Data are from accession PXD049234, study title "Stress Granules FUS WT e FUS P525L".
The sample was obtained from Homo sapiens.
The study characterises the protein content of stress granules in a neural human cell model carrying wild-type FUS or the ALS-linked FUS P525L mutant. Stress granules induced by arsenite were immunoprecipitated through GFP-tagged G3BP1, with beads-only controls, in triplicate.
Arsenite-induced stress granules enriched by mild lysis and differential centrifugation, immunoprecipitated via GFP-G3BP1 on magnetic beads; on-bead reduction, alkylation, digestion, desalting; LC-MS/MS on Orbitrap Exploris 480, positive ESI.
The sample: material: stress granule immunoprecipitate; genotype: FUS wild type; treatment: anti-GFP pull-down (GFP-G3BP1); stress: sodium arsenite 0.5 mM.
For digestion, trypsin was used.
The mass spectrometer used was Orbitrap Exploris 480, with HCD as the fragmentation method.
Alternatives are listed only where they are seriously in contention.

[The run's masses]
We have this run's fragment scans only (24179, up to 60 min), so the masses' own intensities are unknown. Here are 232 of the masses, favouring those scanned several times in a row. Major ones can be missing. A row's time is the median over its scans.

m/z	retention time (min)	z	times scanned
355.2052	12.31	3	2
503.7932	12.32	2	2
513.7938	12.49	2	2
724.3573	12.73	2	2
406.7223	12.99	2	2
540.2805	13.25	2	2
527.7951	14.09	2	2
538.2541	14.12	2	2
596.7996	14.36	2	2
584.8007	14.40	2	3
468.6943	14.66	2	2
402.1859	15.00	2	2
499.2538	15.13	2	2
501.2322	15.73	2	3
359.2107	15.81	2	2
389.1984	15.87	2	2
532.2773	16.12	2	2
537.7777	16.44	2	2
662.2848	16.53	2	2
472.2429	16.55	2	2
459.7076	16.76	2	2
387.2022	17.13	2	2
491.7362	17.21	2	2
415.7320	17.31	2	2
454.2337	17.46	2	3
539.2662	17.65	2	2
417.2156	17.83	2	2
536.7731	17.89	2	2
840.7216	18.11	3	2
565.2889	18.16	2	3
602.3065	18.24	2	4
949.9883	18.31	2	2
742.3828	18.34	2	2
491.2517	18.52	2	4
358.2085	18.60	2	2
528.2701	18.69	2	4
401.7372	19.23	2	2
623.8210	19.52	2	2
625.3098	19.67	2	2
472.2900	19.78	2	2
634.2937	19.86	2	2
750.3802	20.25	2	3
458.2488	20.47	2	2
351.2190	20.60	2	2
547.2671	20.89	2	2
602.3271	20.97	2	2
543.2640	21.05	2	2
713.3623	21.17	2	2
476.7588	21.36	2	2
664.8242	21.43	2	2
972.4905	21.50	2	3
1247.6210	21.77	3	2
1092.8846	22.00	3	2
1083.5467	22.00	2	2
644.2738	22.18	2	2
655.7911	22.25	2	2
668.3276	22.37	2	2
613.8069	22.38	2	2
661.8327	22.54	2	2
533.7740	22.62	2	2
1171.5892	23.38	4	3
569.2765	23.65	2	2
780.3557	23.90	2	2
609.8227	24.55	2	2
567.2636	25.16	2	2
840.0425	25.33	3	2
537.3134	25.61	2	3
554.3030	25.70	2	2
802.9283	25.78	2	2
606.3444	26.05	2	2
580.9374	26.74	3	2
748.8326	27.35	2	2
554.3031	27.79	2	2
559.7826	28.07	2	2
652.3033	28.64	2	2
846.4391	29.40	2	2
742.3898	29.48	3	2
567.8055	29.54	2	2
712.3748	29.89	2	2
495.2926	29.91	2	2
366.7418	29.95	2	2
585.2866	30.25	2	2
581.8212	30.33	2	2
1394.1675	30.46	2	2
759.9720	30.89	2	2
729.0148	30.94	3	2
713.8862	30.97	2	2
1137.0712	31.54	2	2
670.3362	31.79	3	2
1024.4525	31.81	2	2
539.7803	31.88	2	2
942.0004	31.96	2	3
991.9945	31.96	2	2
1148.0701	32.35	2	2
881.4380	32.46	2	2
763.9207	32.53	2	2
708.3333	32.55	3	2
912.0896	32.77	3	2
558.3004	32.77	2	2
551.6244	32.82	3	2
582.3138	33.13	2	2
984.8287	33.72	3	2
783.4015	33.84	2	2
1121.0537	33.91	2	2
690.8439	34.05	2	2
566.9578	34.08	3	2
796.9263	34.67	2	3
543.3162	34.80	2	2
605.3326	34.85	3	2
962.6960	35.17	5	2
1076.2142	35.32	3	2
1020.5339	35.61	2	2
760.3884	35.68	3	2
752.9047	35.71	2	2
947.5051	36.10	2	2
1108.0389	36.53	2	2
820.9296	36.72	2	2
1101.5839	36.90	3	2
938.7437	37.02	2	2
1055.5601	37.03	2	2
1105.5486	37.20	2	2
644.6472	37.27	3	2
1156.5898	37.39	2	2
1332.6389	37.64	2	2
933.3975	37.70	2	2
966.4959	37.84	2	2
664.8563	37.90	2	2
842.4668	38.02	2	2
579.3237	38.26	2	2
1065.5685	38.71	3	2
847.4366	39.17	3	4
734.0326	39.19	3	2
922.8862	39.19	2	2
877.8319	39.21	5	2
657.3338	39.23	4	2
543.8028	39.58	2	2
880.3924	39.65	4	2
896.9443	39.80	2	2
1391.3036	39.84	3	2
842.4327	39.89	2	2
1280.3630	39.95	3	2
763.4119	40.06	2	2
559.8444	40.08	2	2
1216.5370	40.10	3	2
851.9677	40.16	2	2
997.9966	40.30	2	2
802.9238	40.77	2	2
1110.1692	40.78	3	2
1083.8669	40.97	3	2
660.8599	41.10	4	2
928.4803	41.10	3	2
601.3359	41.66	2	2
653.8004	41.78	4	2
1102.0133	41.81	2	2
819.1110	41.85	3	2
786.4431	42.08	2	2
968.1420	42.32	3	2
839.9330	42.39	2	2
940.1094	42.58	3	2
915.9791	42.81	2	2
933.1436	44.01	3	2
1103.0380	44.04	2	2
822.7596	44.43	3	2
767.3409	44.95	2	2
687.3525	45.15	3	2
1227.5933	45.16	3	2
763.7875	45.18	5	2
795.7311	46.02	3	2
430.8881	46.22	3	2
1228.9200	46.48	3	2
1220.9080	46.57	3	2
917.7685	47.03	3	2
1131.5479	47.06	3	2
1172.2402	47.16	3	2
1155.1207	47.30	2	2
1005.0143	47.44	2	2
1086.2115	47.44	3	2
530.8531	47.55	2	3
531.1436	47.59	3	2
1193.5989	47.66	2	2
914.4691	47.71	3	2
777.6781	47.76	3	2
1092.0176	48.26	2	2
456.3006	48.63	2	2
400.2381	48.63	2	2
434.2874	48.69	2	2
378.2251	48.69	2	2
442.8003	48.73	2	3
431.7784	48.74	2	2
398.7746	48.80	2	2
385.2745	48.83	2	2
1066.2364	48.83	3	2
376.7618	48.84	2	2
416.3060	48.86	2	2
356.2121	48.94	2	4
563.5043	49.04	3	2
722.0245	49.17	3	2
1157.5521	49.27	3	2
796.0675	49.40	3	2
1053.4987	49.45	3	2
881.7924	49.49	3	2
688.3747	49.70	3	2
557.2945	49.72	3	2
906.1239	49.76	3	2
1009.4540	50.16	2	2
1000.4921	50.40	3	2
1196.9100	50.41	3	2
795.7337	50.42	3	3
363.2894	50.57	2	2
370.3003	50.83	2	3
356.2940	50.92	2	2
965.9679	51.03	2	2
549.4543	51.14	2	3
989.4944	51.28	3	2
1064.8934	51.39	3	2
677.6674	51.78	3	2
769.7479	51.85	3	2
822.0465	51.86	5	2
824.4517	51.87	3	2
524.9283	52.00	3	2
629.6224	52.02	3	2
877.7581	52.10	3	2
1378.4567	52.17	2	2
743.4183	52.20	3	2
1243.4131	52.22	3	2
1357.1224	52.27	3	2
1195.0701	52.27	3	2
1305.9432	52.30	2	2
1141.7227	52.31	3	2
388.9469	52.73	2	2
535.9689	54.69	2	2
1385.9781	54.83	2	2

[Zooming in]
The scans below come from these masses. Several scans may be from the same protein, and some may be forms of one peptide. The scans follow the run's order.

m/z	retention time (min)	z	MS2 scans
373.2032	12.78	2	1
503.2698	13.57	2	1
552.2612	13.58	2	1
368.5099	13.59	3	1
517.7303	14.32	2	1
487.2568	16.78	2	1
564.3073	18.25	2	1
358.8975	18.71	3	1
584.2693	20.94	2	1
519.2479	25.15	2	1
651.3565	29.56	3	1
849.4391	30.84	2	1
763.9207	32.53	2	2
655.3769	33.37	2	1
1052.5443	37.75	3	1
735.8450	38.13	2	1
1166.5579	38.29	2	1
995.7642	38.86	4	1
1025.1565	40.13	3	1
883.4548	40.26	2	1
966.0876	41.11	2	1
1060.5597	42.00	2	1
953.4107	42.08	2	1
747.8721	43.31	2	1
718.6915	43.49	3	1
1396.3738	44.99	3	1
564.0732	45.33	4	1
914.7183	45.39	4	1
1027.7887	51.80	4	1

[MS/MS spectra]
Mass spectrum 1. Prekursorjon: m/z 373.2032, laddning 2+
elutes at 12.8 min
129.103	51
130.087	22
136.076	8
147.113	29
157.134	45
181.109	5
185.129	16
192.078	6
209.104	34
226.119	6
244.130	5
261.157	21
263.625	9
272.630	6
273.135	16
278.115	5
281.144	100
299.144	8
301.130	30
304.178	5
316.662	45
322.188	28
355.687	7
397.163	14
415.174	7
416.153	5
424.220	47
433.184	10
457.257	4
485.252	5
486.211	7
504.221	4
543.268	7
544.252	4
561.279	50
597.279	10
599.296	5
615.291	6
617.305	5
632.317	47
Interpreted peaks: y1 at 147.113 | y6 at 632.317 | y6²⁺ at 316.662 | b4 at 485.252 | b6 at 599.296 | y1-H2O at 129.103 | y1-NH3 at 130.087 | y3-NH3 at 244.130 | y6-NH3 at 615.291 | a4 at 457.257
Potential peptides:
* LFHSGGK - 0.95
From: Platelet-activating factor acetylhydrolase IB subunit beta (PAFAH1B1, P43034)

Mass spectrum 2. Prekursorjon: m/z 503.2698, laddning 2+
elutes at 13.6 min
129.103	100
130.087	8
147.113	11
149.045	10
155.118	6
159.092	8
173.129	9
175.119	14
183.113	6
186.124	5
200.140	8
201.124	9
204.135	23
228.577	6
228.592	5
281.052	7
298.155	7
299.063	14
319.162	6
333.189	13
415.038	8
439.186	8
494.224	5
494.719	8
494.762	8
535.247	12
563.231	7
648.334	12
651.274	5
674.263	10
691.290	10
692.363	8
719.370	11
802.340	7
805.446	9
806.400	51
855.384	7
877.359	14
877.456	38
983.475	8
Interpreted peaks: y1 at 175.119 | y3 at 333.189 | y5 at 535.247 | y6 at 648.334 | y7 at 719.370 | y8 at 806.400 | b2 at 200.140 | b2-NH3 at 183.113 | parent-NH3²⁺ at 494.762
Potential peptides:
* KASALSDASR - 0.99
From: TBC1 domain family member 31 (TBC1D31, Q96DN5)

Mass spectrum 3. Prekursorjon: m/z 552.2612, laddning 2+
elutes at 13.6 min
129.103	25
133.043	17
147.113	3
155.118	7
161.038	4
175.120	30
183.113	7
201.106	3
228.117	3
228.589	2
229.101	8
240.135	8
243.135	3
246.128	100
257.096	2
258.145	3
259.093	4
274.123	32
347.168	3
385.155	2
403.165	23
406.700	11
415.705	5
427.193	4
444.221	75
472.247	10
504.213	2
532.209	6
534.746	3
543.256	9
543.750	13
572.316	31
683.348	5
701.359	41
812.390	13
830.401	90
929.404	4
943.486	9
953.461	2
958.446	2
Interpreted peaks: y1 at 175.120 | y3 at 347.168 | y4 at 444.221 | y5 at 572.316 | y6 at 701.359 | y7 at 830.401 | y7²⁺ at 415.705 | y8 at 943.486 | y8²⁺ at 472.247 | b2 at 274.123 | b3 at 403.165 | b4 at 532.209 | b8 at 929.404 | y4-NH3 at 427.193 | y6-H2O at 683.348 | y7-H2O at 812.390 | y7-H2O²⁺ at 406.700 | b3-H2O at 385.155 | a1 at 133.043 | a2 at 246.128 | a4 at 504.213 | parent-H2O²⁺ at 543.256 | parent-NH3²⁺ at 543.750 | internal EK-H2O at 240.135 | internal LE at 243.135 | internal EK at 258.145 | internal EE at 259.093
Potential peptides:
* C(cam)LEEKPGDR - 0.99
From: Large ribosomal subunit protein uL2 (RPL8, P62917)

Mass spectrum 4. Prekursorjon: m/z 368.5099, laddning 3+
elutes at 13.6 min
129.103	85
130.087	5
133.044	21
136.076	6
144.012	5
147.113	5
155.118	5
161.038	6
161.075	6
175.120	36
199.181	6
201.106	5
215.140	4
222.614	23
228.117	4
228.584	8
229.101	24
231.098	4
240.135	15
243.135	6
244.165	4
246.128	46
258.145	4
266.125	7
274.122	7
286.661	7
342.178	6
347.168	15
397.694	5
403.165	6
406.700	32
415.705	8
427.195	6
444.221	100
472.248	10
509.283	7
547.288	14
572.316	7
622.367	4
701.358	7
The same neutral mass as scan 3, in a different charge state and at about the same time. Recurring here: that scan's b3, y1, y3, y4, y5, y6, y7²⁺ and y8²⁺.
Interpreted peaks: y1 at 175.120 | y3 at 347.168 | y4 at 444.221 | y4²⁺ at 222.614 | y5 at 572.316 | y5²⁺ at 286.661 | y6 at 701.358 | y7²⁺ at 415.705 | y8²⁺ at 472.248 | b2 at 274.122 | b3 at 403.165 | y4-NH3 at 427.195 | y6-H2O²⁺ at 342.178 | y7-H2O²⁺ at 406.700 | a1 at 133.044 | a2 at 246.128 | internal LE-CO at 215.140 | internal EK-H2O at 240.135 | internal LE at 243.135 | internal EK at 258.145
Potential peptides:
* C(cam)LEEKPGDR - 0.99
From: Large ribosomal subunit protein uL2 (RPL8, P62917)

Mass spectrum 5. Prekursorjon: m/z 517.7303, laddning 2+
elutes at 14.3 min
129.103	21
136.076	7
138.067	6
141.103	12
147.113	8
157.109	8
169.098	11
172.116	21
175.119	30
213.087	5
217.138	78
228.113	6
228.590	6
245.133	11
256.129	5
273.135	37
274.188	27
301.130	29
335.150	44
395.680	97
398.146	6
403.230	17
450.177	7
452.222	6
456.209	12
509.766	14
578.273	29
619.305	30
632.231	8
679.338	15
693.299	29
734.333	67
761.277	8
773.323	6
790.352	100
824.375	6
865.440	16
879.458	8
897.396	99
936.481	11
Interpreted peaks: y1 at 175.119 | y2 at 274.188 | y3 at 403.230 | y5 at 619.305 | y6 at 734.333 | y7 at 897.396 | b2 at 301.130 | b5 at 632.231 | b6 at 761.277 | y1-H2O at 157.109 | b3-H2O at 398.146 | a2 at 273.135 | immonium Y at 136.076
Potential peptides:
* HYDTDEVR - 0.99
From: Centrosome-associated protein 350 (CEP350, Q5VT06)
Likely also present: MLPDKDC(cam)R, 2+, precursor 517.74. Ions: b2 at 245.133 | y2 at 335.150 | y3 at 450.177 | y4 at 578.273 | y5 at 693.299 | y6 at 790.352

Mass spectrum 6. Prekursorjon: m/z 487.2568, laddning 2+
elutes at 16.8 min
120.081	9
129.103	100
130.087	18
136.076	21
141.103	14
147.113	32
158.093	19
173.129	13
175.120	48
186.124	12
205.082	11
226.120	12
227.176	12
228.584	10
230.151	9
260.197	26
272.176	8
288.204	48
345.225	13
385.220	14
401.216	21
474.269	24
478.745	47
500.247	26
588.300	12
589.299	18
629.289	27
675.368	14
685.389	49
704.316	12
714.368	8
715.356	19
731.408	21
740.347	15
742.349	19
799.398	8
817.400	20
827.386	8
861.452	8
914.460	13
Interpreted peaks: y1 at 175.120 | y3 at 345.225 | y4 at 474.269 | y5 at 589.299 | y6 at 704.316 | y7 at 817.400 | b3 at 385.220 | b4 at 500.247 | b5 at 629.289 | b7 at 799.398 | y1-NH3 at 158.093 | parent-NH3²⁺ at 478.745
Potential peptides:
* RLDDEIGR - 0.99
From: TBC1 domain family member 31 (TBC1D31, Q96DN5)

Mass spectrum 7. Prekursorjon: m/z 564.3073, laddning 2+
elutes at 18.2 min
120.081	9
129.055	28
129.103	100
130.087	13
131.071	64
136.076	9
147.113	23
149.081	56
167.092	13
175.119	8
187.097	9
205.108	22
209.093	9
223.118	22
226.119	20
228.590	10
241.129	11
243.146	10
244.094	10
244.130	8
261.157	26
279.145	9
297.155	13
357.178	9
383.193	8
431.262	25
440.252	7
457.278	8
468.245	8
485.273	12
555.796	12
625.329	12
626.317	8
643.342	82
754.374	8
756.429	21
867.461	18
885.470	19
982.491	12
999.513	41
Interpreted peaks: y1 at 147.113 | y2 at 261.157 | y4 at 431.262 | y6 at 643.342 | y7 at 756.429 | y8 at 885.470 | y9 at 999.513 | b2 at 243.146 | b4 at 485.273 | b7 at 754.374 | b8 at 867.461 | y1-H2O at 129.103 | y1-NH3 at 130.087 | y2-NH3 at 244.130 | y6-H2O at 625.329 | y6-NH3 at 626.317 | y9-NH3 at 982.491 | b2-NH3 at 226.119 | b4-NH3 at 468.245 | a4 at 457.278 | parent-NH3²⁺ at 555.796 | internal NE at 244.094 | internal NEL at 357.178 | internal LPDG at 383.193
Potential peptides:
* KNELPDGLNK - 0.99
From: TBC1 domain family member 31 (TBC1D31, Q96DN5)

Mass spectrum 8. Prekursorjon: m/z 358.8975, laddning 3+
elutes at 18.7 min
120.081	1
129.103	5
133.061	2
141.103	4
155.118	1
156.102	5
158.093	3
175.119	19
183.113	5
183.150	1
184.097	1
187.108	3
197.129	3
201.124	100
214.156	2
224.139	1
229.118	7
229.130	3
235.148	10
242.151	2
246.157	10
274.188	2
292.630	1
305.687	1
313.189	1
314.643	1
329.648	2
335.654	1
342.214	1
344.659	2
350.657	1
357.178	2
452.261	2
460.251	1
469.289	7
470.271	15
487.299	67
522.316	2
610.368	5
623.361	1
Interpreted peaks: y1 at 175.119 | y4 at 522.316 | y5 at 623.361 | y1-NH3 at 158.093
Potential peptides:
* IKPLTPLHR - 0.90
From: Centrosome-associated protein 350 (CEP350, Q5VT06)

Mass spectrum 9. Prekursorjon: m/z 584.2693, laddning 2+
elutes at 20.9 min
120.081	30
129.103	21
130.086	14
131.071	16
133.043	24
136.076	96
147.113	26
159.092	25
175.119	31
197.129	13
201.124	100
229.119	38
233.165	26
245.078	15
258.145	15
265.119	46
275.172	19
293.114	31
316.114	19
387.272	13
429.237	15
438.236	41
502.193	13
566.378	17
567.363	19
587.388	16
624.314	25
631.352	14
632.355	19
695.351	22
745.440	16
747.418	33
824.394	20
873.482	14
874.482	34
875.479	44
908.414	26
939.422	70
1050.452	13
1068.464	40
Interpreted peaks: y1 at 147.113 | y2 at 275.172 | y3 at 438.236 | y4 at 624.314 | y5 at 695.351 | y6 at 824.394 | y7 at 939.422 | y8 at 1068.464 | b2 at 229.119 | y1-H2O at 129.103 | y1-NH3 at 130.086 | y2-NH3 at 258.145 | y8-H2O at 1050.452 | a2 at 201.124 | internal ED at 245.078 | internal DEA at 316.114 | internal DEAW at 502.193 | immonium Y at 136.076 | immonium W at 159.092
Potential peptides:
* VEDEAWYQK - 0.99
From: TBC1 domain family member 31 (TBC1D31, Q96DN5)

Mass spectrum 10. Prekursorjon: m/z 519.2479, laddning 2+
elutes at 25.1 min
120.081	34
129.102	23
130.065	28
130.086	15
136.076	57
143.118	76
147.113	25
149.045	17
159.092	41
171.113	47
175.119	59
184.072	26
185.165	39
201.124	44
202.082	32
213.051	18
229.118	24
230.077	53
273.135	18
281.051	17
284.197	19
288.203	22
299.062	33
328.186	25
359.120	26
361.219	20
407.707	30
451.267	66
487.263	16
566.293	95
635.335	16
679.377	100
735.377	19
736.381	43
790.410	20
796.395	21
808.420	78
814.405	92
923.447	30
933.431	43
Interpreted peaks: y1 at 175.119 | y2 at 288.203 | y3 at 451.267 | y4 at 566.293 | y5 at 679.377 | y6 at 808.420 | y7 at 923.447 | b2 at 230.077 | b3 at 359.120 | y6-H2O at 790.410 | b2-NH3 at 213.051 | a2 at 202.082 | internal LD-CO at 201.124 | internal LD at 229.118 | immonium Y at 136.076
Potential peptides:
* NDELDYLR - 0.99
From: TBC1 domain family member 31 (TBC1D31, Q96DN5)

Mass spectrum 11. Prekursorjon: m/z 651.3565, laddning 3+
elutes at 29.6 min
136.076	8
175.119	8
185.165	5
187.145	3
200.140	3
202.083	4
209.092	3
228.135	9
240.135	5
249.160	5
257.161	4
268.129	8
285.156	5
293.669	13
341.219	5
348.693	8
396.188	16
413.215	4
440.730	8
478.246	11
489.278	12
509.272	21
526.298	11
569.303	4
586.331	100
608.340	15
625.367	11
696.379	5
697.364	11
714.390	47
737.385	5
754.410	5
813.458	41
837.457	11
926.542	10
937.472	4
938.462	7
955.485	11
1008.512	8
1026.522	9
Interpreted peaks: y1 at 175.119 | y5 at 489.278 | y6 at 586.331 | y6²⁺ at 293.669 | y7 at 714.390 | y6-NH3 at 569.303 | y6-NH3²⁺ at 285.156 | y7-H2O at 696.379 | y7-NH3 at 697.364 | y7-H2O²⁺ at 348.693 | b9-H2O at 937.472 | internal VQ-CO at 200.140 | internal GGS at 202.083 | internal VQ at 228.135 | internal VQL at 341.219
Potential peptides:
* (ac)-EVQLVETGGGLIQPGGSLR - 0.90
From: Immunoglobulin alpha-2 heavy chain (P0DOX2) (or a close relative)

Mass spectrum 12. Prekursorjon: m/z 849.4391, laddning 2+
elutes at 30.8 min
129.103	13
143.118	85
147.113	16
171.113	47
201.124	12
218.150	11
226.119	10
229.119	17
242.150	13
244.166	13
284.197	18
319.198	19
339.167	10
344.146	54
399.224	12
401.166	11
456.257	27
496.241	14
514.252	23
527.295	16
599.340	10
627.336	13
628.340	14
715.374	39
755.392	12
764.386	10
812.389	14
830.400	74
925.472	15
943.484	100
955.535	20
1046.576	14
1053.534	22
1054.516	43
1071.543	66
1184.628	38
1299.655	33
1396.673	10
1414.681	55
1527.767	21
Interpreted peaks: y1 at 147.113 | y2 at 218.150 | y3 at 319.198 | y4 at 456.257 | y5 at 527.295 | y6 at 628.340 | y7 at 715.374 | y8 at 830.400 | y9 at 943.484 | y10 at 1071.543 | y11 at 1184.628 | y12 at 1299.655 | y13 at 1414.681 | y14 at 1527.767 | y14²⁺ at 764.386 | b2 at 171.113 | b3 at 284.197 | b4 at 399.224 | b5 at 514.252 | b6 at 627.336 | b7 at 755.392 | y1-H2O at 129.103 | y2-NH3 at 201.124 | y8-H2O at 812.389 | y9-H2O at 925.472 | y10-H2O at 1053.534 | y10-NH3 at 1054.516 | y13-H2O at 1396.673 | b5-H2O at 496.241 | a2 at 143.118 | a6 at 599.340 | internal LD at 229.119 | internal LQ at 242.150 | internal LDD at 344.146
Potential peptides:
* GILDDLQLDSTAHTAK - 0.99
From: Centrosome-associated protein 350 (CEP350, Q5VT06)

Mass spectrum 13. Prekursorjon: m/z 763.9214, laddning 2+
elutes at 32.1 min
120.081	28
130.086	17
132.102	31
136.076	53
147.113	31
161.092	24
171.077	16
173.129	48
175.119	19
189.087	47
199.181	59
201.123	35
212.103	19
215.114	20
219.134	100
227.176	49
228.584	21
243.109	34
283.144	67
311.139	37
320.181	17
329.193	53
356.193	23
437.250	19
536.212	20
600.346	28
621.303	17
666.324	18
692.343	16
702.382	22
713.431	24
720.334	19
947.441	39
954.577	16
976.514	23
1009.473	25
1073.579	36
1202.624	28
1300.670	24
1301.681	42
Interpreted peaks: y1 at 175.119 | y3 at 329.193 | y6 at 600.346 | y7 at 713.431 | y9 at 954.577 | y12 at 1300.670 | b2 at 227.176 | y2-NH3 at 215.114 | a2 at 199.181
Potential peptides:
* LLGC(cam)EQLLTAVPGR - 0.90
From: Serine/threonine-protein kinase N3 (PKN3, Q6P5Z2)

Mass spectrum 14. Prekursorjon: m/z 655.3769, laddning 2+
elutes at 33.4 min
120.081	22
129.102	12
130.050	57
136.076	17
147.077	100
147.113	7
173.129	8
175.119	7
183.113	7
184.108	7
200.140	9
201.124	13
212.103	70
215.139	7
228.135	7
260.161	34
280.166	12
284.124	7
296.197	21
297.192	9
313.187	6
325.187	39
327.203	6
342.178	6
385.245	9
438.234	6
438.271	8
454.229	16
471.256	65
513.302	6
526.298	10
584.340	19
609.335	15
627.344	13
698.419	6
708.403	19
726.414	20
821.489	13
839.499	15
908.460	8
Interpreted peaks: y1 at 147.077 | y2 at 260.161 | y4 at 471.256 | y5 at 584.340 | b2 at 201.124 | b4 at 385.245 | b5 at 513.302 | b7 at 627.344 | b8 at 726.414 | b9 at 839.499 | y1-NH3 at 130.050 | y4-NH3 at 454.229 | b2-H2O at 183.113 | b3-H2O at 296.197 | b7-H2O at 609.335 | b8-H2O at 708.403 | b9-H2O at 821.489 | a2 at 173.129 | a8 at 698.419 | internal PN-CO at 184.108 | internal NI-CO at 200.140 | internal PN at 212.103 | internal TI at 215.139 | internal NI at 228.135 | internal IAQ at 313.187 | internal LPN at 325.187 | internal GGVL at 327.203 | internal QGGV at 342.178 | internal LPNI at 438.271
Potential peptides:
* VTIAQGGVLPNIQ - 0.99
From: Histone H2A type 2-A (H2AC18, Q6FI13) (or a close relative)

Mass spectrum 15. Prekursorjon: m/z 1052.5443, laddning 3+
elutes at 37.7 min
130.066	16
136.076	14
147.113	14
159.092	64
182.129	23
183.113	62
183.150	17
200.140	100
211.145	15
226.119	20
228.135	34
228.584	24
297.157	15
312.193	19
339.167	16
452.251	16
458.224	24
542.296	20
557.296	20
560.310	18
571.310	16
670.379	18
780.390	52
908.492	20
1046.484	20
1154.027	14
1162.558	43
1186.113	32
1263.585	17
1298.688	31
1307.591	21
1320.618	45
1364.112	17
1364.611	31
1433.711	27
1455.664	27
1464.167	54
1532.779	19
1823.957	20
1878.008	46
Interpreted peaks: y1 at 147.113 | y7 at 780.390 | y8 at 908.492 | y17 at 1823.957 | y22²⁺ at 1186.113 | b2 at 211.145 | b3 at 312.193 | b5 at 560.310 | b5-H2O at 542.296 | a2 at 183.150 | immonium Y at 136.076
Potential peptides:
* PLTFTPQPYVTSPAAYTDALLKPSASQYK - 0.90
From: Centrosome-associated protein 350 (CEP350, Q5VT06)

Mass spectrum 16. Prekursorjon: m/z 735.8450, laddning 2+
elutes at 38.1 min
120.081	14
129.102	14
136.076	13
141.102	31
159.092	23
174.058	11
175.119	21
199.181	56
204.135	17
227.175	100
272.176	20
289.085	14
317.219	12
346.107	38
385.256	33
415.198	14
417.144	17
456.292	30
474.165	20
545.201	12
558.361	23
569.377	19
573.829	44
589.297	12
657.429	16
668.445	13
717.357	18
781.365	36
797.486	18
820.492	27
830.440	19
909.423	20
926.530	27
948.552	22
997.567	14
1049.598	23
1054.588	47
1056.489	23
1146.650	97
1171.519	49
Interpreted peaks: y1 at 175.119 | y6 at 781.365 | y7 at 909.423 | y8 at 1056.489 | y9 at 1171.519 | b3 at 415.198 | a2 at 272.176 | immonium F at 120.081 | immonium W at 159.092
Potential peptides:
* LWDFQGFEC(cam)IR - 0.99
From: Platelet-activating factor acetylhydrolase IB subunit beta (PAFAH1B1, P43034)
Likely also present: LLVPTQYVGAIIGK, 2+, precursor 736.45. Ions: y2 at 204.135 | b2 at 227.175 | y3 at 317.219 | y6 at 558.361 | y7 at 657.429 | y8 at 820.492 | y9 at 948.552 | y10 at 1049.598 | y11 at 1146.650

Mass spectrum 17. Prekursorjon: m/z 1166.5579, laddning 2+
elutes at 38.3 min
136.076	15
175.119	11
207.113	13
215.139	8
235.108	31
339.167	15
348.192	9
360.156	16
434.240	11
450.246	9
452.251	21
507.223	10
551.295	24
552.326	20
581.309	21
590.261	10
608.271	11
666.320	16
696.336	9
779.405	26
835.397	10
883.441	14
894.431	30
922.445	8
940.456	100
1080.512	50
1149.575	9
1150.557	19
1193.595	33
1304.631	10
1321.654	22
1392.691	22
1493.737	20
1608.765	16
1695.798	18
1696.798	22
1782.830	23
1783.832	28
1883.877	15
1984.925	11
Interpreted peaks: y1 at 175.119 | y3 at 450.246 | y4 at 551.295 | y5 at 666.320 | y6 at 779.405 | y7 at 894.431 | y8 at 1080.512 | y9 at 1193.595 | y10 at 1321.654 | y11 at 1392.691 | y12 at 1493.737 | y13 at 1608.765 | y14 at 1695.798 | y15 at 1782.830 | y16 at 1883.877 | y17 at 1984.925 | b2 at 235.108 | b3 at 348.192 | y10-NH3 at 1304.631 | a2 at 207.113 | internal IT at 215.139 | immonium Y at 136.076 | y14 iso1 at 1696.798 | y15 iso1 at 1783.832
Potential peptides:
* YAITTSSDTAQLWDLDTFQR - 0.99
From: TBC1 domain family member 31 (TBC1D31, Q96DN5)

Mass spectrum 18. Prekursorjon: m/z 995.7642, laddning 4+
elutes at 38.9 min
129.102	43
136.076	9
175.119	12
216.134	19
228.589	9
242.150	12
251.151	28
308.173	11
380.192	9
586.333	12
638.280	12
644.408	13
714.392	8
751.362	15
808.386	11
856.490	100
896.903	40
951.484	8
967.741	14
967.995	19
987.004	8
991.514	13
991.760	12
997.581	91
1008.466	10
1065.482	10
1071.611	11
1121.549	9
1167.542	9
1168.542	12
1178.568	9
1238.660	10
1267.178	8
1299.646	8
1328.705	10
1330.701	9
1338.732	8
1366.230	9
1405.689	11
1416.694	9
Interpreted peaks: -
Potential peptides: unidentified

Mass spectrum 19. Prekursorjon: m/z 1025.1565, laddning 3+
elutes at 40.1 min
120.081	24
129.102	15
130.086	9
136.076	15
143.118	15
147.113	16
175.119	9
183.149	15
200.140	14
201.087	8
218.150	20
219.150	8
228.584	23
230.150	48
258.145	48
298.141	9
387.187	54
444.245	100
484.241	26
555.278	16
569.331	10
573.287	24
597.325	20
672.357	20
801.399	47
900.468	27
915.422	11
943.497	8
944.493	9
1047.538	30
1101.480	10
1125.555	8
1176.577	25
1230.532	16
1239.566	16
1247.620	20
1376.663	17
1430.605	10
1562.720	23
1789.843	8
Interpreted peaks: y1 at 147.113 | y2 at 218.150 | y4 at 444.245 | y5 at 573.287 | y6 at 672.357 | y7 at 801.399 | y8 at 900.468 | y9 at 1047.538 | y10 at 1176.577 | y11 at 1247.620 | y12 at 1376.663 | y14 at 1562.720 | y17 at 1789.843 | b2 at 258.145 | b3 at 387.187 | b4 at 484.241 | b5 at 597.325 | y1-H2O at 129.102 | y1-NH3 at 130.086 | y2-H2O at 200.140 | y5-H2O at 555.278 | a2 at 230.150 | a5 at 569.331 | internal EA at 201.087 | internal PEA at 298.141 | immonium F at 120.081
Potential peptides:
* (cam)-SLEPLPSSGPDFGGLGEEAEFVEVEPEAK - 0.70
From: Sorting and assembly machinery component 50 homolog (SAMM50, Q9Y512), if the peptide is right

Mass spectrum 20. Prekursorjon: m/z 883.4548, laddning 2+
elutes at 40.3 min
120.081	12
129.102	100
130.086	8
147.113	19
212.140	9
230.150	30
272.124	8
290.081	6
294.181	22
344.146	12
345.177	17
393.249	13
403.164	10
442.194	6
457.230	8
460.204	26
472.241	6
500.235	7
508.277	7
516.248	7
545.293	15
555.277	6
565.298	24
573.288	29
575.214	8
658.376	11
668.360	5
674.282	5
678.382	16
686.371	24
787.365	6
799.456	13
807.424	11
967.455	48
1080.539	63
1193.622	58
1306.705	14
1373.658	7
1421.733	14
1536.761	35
Interpreted peaks: y1 at 147.113 | y2 at 294.181 | y3 at 393.249 | y4 at 508.277 | y5 at 565.298 | y6 at 678.382 | y7 at 807.424 | y8 at 967.455 | y9 at 1080.539 | y10 at 1193.622 | y11 at 1306.705 | y12 at 1421.733 | y13 at 1536.761 | b2 at 230.150 | b3 at 345.177 | b4 at 460.204 | b5 at 573.288 | b6 at 686.371 | b7 at 799.456 | b12 at 1373.658 | y1-H2O at 129.102 | y1-NH3 at 130.086 | b2-H2O at 212.140 | b4-H2O at 442.194 | b5-H2O at 555.277 | b6-H2O at 668.360 | a5 at 545.293 | a6 at 658.376 | internal GDV at 272.124 | internal C(cam)E at 290.081 | internal DDI at 344.146 | internal IC(cam)E at 403.164 | internal DDII at 457.230 | internal KDDI at 472.241 | internal IIC(cam)E at 516.248 | immonium F at 120.081
Potential peptides:
* TKDDIIIC(cam)EIGDVFK - 0.99
From: Sorting and assembly machinery component 50 homolog (SAMM50, Q9Y512)

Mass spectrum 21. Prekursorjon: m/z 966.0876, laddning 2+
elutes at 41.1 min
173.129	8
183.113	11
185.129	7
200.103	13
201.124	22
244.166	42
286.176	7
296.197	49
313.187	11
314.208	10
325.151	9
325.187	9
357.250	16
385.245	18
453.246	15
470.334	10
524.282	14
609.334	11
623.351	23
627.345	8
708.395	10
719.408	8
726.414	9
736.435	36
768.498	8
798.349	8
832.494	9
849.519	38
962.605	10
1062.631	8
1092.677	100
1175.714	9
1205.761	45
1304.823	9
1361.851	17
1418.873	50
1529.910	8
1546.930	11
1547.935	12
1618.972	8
Against scan 14, this peptide measures about 621.42 Da heavier. The peaks in common include that scan's b2, b4, b7 and b8. Shifted by that mass: scan 14's y1 to 768.498 (y7 here), y4 to 1092.677 (y10 here), y5 to 1205.761 (y11 here).
Interpreted peaks: y2 at 244.166 | y3 at 357.250 | y4 at 470.334 | y7 at 768.498 | y10 at 1092.677 | y11 at 1205.761 | y12 at 1304.823 | y13 at 1361.851 | y14 at 1418.873 | y15 at 1546.930 | b2 at 201.124 | b3 at 314.208 | b4 at 385.245 | b7 at 627.345 | b8 at 726.414 | y15-NH3 at 1529.910 | b2-H2O at 183.113 | b3-H2O at 296.197 | b7-H2O at 609.334 | a2 at 173.129 | internal IA at 185.129 | internal AQ at 200.103 | internal TIA at 286.176 | internal IAQ at 313.187 | internal LPN at 325.187 | internal PNIQ at 453.246 | internal PNIQA at 524.282 | internal PNIQAV at 623.351 | y15 iso1 at 1547.935
Potential peptides:
* VTIAQGGVLPNIQAVLLPK - 0.99
From: Histone H2A type 2-A (H2AC18, Q6FI13) (or a close relative)

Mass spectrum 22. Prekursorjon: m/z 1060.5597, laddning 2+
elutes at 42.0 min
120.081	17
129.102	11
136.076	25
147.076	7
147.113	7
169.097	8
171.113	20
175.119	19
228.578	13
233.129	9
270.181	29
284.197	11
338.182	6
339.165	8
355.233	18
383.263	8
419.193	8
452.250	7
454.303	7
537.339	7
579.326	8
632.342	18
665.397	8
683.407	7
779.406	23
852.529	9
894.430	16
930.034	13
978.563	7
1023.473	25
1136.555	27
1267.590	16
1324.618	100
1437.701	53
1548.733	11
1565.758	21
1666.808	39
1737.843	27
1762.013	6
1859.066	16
Interpreted peaks: y1 at 175.119 | y2 at 338.182 | y4 at 579.326 | y6 at 779.406 | y7 at 894.430 | y8 at 1023.473 | y9 at 1136.555 | y10 at 1267.590 | y11 at 1324.618 | y12 at 1437.701 | y13 at 1565.758 | y14 at 1666.808 | y15 at 1737.843 | b2 at 171.113 | b3 at 270.181 | b4 at 383.263 | b5 at 454.303 | b7 at 683.407 | y13-NH3 at 1548.733 | b6-H2O at 537.339 | b7-H2O at 665.397 | internal AVL at 284.197 | internal AVLA at 355.233 | immonium Y at 136.076
Potential peptides:
* VAVLATQLGMLEDAEQLYR - 0.99
From: Intraflagellar transport protein 140 homolog (IFT140, Q96RY7)

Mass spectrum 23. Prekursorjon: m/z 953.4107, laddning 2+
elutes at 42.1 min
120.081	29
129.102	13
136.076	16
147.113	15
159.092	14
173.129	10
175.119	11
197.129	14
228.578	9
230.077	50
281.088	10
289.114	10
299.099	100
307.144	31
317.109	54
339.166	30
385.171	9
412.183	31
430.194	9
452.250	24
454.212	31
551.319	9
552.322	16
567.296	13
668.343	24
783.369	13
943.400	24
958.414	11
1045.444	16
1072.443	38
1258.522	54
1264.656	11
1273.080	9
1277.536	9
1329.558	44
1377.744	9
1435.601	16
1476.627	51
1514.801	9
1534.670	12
Interpreted peaks: y1 at 147.113 | y2 at 307.144 | y3 at 454.212 | y4 at 567.296 | y5 at 668.343 | y6 at 783.369 | y7 at 943.400 | y8 at 1072.443 | y9 at 1258.522 | y10 at 1329.558 | y11 at 1476.627 | b2 at 230.077 | b3 at 317.109 | b4 at 430.194 | y1-H2O at 129.102 | b3-H2O at 299.099 | b4-H2O at 412.183 | a3 at 289.114 | immonium F at 120.081 | immonium W at 159.092
Potential peptides:
* DNSIFAWEC(cam)DTLFC(cam)K - 0.99
From: TBC1 domain family member 31 (TBC1D31, Q96DN5)

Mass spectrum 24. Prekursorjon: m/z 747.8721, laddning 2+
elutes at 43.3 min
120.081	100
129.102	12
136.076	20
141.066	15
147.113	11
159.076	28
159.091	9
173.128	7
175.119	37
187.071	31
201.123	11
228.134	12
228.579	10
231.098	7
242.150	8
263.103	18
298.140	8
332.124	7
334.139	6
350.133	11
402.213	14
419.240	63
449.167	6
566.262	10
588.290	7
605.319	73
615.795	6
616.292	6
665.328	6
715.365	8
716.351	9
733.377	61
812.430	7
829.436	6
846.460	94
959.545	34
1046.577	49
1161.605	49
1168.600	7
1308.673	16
Interpreted peaks: y1 at 175.119 | y3 at 419.240 | y4 at 605.319 | y5 at 733.377 | y6 at 846.460 | y7 at 959.545 | y8 at 1046.577 | y9 at 1161.605 | y10 at 1308.673 | b2 at 187.071 | b3 at 334.139 | b4 at 449.167 | y3-NH3 at 402.213 | y4-NH3 at 588.290 | y5-NH3 at 716.351 | y6-NH3 at 829.436 | a2 at 159.076 | internal SL-CO at 173.128 | internal SL at 201.123 | internal LQ at 242.150 | internal FD at 263.103 | internal FDS-H2O at 332.124 | internal FDS at 350.133 | immonium F at 120.081 | immonium W at 159.091
Potential peptides:
* GEFDSLLQWPFR - 0.99
From: TNF receptor-associated factor 5 (TRAF5, O00463)

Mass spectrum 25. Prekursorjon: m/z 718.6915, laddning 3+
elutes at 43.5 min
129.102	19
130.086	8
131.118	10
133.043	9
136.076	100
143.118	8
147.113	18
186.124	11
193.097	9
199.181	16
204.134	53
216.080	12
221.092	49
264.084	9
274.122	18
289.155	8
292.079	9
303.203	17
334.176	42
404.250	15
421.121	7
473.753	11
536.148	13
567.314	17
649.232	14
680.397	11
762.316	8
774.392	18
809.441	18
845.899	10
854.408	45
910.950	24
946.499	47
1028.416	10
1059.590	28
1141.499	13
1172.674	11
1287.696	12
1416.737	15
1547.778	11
Interpreted peaks: y1 at 147.113 | y2 at 204.134 | y3 at 303.203 | y4 at 404.250 | y5 at 567.314 | y6 at 680.397 | y7 at 809.441 | y8 at 946.499 | y8²⁺ at 473.753 | y9 at 1059.590 | y10 at 1172.674 | y11 at 1287.696 | y12 at 1416.737 | y13 at 1547.778 | y13²⁺ at 774.392 | y14²⁺ at 854.408 | y15²⁺ at 910.950 | b2 at 221.092 | b3 at 334.176 | y1-H2O at 129.102 | y1-NH3 at 130.086 | y2-H2O at 186.124 | y14-NH3²⁺ at 845.899 | a2 at 193.097 | internal C(cam)M-CO at 264.084 | internal IC(cam) at 274.122 | internal C(cam)M at 292.079 | internal C(cam)ME at 421.121 | internal C(cam)MED at 536.148 | immonium C(cam) at 133.043 | immonium Y at 136.076
Potential peptides:
* YGIIC(cam)MEDLIHEIYTVGK - 0.99
From: Large ribosomal subunit protein uL30 (RPL7, P18124)

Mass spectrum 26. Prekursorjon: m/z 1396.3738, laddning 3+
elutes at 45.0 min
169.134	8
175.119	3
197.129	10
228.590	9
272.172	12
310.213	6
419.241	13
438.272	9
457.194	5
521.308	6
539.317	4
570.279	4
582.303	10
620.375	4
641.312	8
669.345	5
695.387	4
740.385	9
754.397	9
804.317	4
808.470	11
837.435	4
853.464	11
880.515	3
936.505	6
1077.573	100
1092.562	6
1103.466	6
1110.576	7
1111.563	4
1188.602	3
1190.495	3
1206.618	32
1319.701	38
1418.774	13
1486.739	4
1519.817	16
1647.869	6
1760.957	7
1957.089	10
Interpreted peaks: y1 at 175.119 | y2 at 272.172 | y3 at 419.241 | y4 at 582.303 | y5 at 695.387 | y6 at 808.470 | y9 at 1077.573 | y10 at 1206.618 | y11 at 1319.701 | y12 at 1418.774 | y13 at 1519.817 | y14 at 1647.869 | y15 at 1760.957 | y17 at 1957.089 | b2 at 197.129 | b6 at 669.345 | b7 at 740.385 | b8 at 853.464 | b14 at 1486.739 | y10-H2O at 1188.602 | b9-H2O at 936.505 | b11-H2O at 1110.576 | a2 at 169.134 | internal PVL at 310.213 | internal PVLQ at 438.272 | internal PTEE at 457.194 | internal PVLQT at 539.317 | internal PTEEL at 570.279 | internal PTEELA at 641.312
Potential peptides:
* VPTEELALTSSPNFSQDDLGEPVLQTVLEPGDLLYFPR - 0.99
From: Ribosomal oxygenase 1 (RIOX1, Q9H6W3)

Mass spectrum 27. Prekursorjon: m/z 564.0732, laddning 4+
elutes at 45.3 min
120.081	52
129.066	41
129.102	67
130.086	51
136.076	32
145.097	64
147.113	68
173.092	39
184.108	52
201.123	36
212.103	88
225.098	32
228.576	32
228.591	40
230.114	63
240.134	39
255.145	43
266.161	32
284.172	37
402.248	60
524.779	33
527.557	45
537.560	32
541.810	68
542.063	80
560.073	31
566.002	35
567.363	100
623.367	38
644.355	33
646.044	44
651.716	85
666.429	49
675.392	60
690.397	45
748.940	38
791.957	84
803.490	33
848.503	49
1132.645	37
Interpreted peaks: y1 at 147.113 | y2 at 284.172 | y5 at 567.363 | y6 at 666.429 | y7 at 803.490 | y7²⁺ at 402.248 | y10 at 1132.645 | y11²⁺ at 623.367 | y14²⁺ at 791.957 | y15²⁺ at 848.503 | y15³⁺ at 566.002 | y18³⁺ at 651.716 | y19³⁺ at 675.392 | b2 at 129.066 | b3 at 230.114 | y1-H2O at 129.102 | y1-NH3 at 130.086 | y2-H2O at 266.161 | b3-H2O at 212.103 | internal TA-CO at 145.097 | internal TA at 173.092 | internal SL at 201.123 | internal SH at 225.098
Potential peptides:
* AGTAGSLLSHLLSLEHVGILHK - 0.99
From: Centrosome-associated protein 350 (CEP350, Q5VT06)

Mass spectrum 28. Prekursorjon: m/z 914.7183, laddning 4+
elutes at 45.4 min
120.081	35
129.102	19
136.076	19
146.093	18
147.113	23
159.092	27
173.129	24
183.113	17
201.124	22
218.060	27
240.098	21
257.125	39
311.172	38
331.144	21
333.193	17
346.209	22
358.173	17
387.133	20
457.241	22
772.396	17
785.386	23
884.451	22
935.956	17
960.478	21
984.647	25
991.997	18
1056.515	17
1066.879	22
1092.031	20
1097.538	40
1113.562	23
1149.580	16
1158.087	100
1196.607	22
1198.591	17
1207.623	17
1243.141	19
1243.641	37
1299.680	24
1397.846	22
Interpreted peaks: y1 at 147.113 | y2 at 333.193 | y8 at 960.478 | y9 at 1097.538 | y10 at 1196.607 | y20²⁺ at 1158.087 | y20³⁺ at 772.396 | y21²⁺ at 1207.623 | y22²⁺ at 1243.141 | y23²⁺ at 1299.680 | y28³⁺ at 1066.879 | b2 at 201.124 | b4 at 457.241 | y1-H2O at 129.102 | y20-NH3²⁺ at 1149.580 | b2-H2O at 183.113 | b3-H2O at 311.172 | a2 at 173.129 | internal QQ at 257.125 | internal TQQ at 358.173 | internal PC(cam)E at 387.133 | immonium W at 159.092 | y22²⁺ iso1 at 1243.641
Potential peptides:
* VTQQPC(cam)ETLLAVPHTAEEVEILVHNAAEELWK via the M+1 peak - 0.90
From: Centrosome-associated protein 350 (CEP350, Q5VT06)

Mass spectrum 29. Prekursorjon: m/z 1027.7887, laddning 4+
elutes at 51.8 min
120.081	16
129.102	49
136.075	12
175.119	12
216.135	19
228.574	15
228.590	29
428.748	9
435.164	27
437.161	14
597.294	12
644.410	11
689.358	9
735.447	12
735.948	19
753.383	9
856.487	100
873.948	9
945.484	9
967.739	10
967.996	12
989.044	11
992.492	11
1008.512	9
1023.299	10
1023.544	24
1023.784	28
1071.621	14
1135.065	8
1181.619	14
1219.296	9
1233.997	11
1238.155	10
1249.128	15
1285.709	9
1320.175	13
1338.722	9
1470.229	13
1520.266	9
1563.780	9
Interpreted peaks: y1 at 175.119 | y6 at 644.410 | y8 at 856.487 | y8²⁺ at 428.748 | y10 at 1071.621 | y12 at 1285.709 | y18²⁺ at 989.044 | y21²⁺ at 1181.619 | y22²⁺ at 1238.155 | b9²⁺ at 597.294 | b12²⁺ at 753.383 | b14²⁺ at 873.948 | b18²⁺ at 1135.065 | internal SK at 216.135
Potential peptides:
* KLH(cam)EEEIQELQAQIQEQHVQIDVDVSKPDLTAALR - 0.25
From: Vimentin (VIM, P08670), if the peptide is right

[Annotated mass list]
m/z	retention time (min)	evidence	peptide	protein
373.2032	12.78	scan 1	LFHSGGK	PAFAH1B1
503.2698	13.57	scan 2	KASALSDASR	TBC1D31
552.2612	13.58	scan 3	C(cam)LEEKPGDR	RPL8
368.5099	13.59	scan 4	C(cam)LEEKPGDR	RPL8
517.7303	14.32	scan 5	HYDTDEVR	CEP350
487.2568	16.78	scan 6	RLDDEIGR	TBC1D31
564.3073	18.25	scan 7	KNELPDGLNK	TBC1D31
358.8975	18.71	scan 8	IKPLTPLHR	CEP350
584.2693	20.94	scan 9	VEDEAWYQK	TBC1D31
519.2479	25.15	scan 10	NDELDYLR	TBC1D31
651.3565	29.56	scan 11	(ac)-EVQLVETGGGLIQPGGSLR	Immunoglobulin alpha-2 heavy chain (P0DOX2) (or a close relative)
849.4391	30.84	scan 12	GILDDLQLDSTAHTAK	CEP350
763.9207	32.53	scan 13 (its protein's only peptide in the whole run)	LLGC(cam)EQLLTAVPGR	PKN3 (rests on one peptide)
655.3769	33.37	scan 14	VTIAQGGVLPNIQ	H2AC18 (or a close relative)
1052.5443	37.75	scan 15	PLTFTPQPYVTSPAAYTDALLKPSASQYK	CEP350
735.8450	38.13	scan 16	LWDFQGFEC(cam)IR	PAFAH1B1
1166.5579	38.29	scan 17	YAITTSSDTAQLWDLDTFQR	TBC1D31
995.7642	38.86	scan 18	unknown	-
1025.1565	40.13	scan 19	(cam)-SLEPLPSSGPDFGGLGEEAEFVEVEPEAK (uncertain)	SAMM50, if the peptide is right
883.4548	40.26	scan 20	TKDDIIIC(cam)EIGDVFK	SAMM50
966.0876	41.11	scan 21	VTIAQGGVLPNIQAVLLPK	H2AC18 (or a close relative)
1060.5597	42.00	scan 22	VAVLATQLGMLEDAEQLYR	IFT140
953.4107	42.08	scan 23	DNSIFAWEC(cam)DTLFC(cam)K	TBC1D31
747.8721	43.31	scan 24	GEFDSLLQWPFR	TRAF5
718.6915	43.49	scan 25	YGIIC(cam)MEDLIHEIYTVGK	RPL7
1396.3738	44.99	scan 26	VPTEELALTSSPNFSQDDLGEPVLQTVLEPGDLLYFPR	RIOX1
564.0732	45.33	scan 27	AGTAGSLLSHLLSLEHVGILHK	CEP350
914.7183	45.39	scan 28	VTQQPC(cam)ETLLAVPHTAEEVEILVHNAAEELWK via the M+1 peak	CEP350
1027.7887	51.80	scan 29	KLH(cam)EEEIQELQAQIQEQHVQIDVDVSKPDLTAALR (only a guess)	VIM, if the peptide is right

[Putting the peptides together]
- Scans 1 and 16: 2 peptides of Platelet-activating factor acetylhydrolase IB subunit beta (PAFAH1B1, P43034). These scans cover residues 176-186 and 345-351 of its 410 residues.
- Scans 2, 6, 7, 9, 10, 17 and 23: 7 peptides of TBC1 domain family member 31 (TBC1D31, Q96DN5). These scans cover residues 140-159, 189-203, 403-412, 697-704, 721-729, 794-801 and 961-970 of its 1066 residues.
- Scans 5, 8, 12, 15, 27 and 28: 6 peptides of Centrosome-associated protein 350 (CEP350, Q5VT06). These scans cover residues 530-545, 590-597, 752-773, 791-819, 2134-2142 and 2905-2936 of its 3117 residues.
- Scans 14 and 21: 2 peptides of Histone H2A type 2-A (H2AC18, Q6FI13). These scans cover residues 101-119 of its 130 residues. Each could also come from a close relative.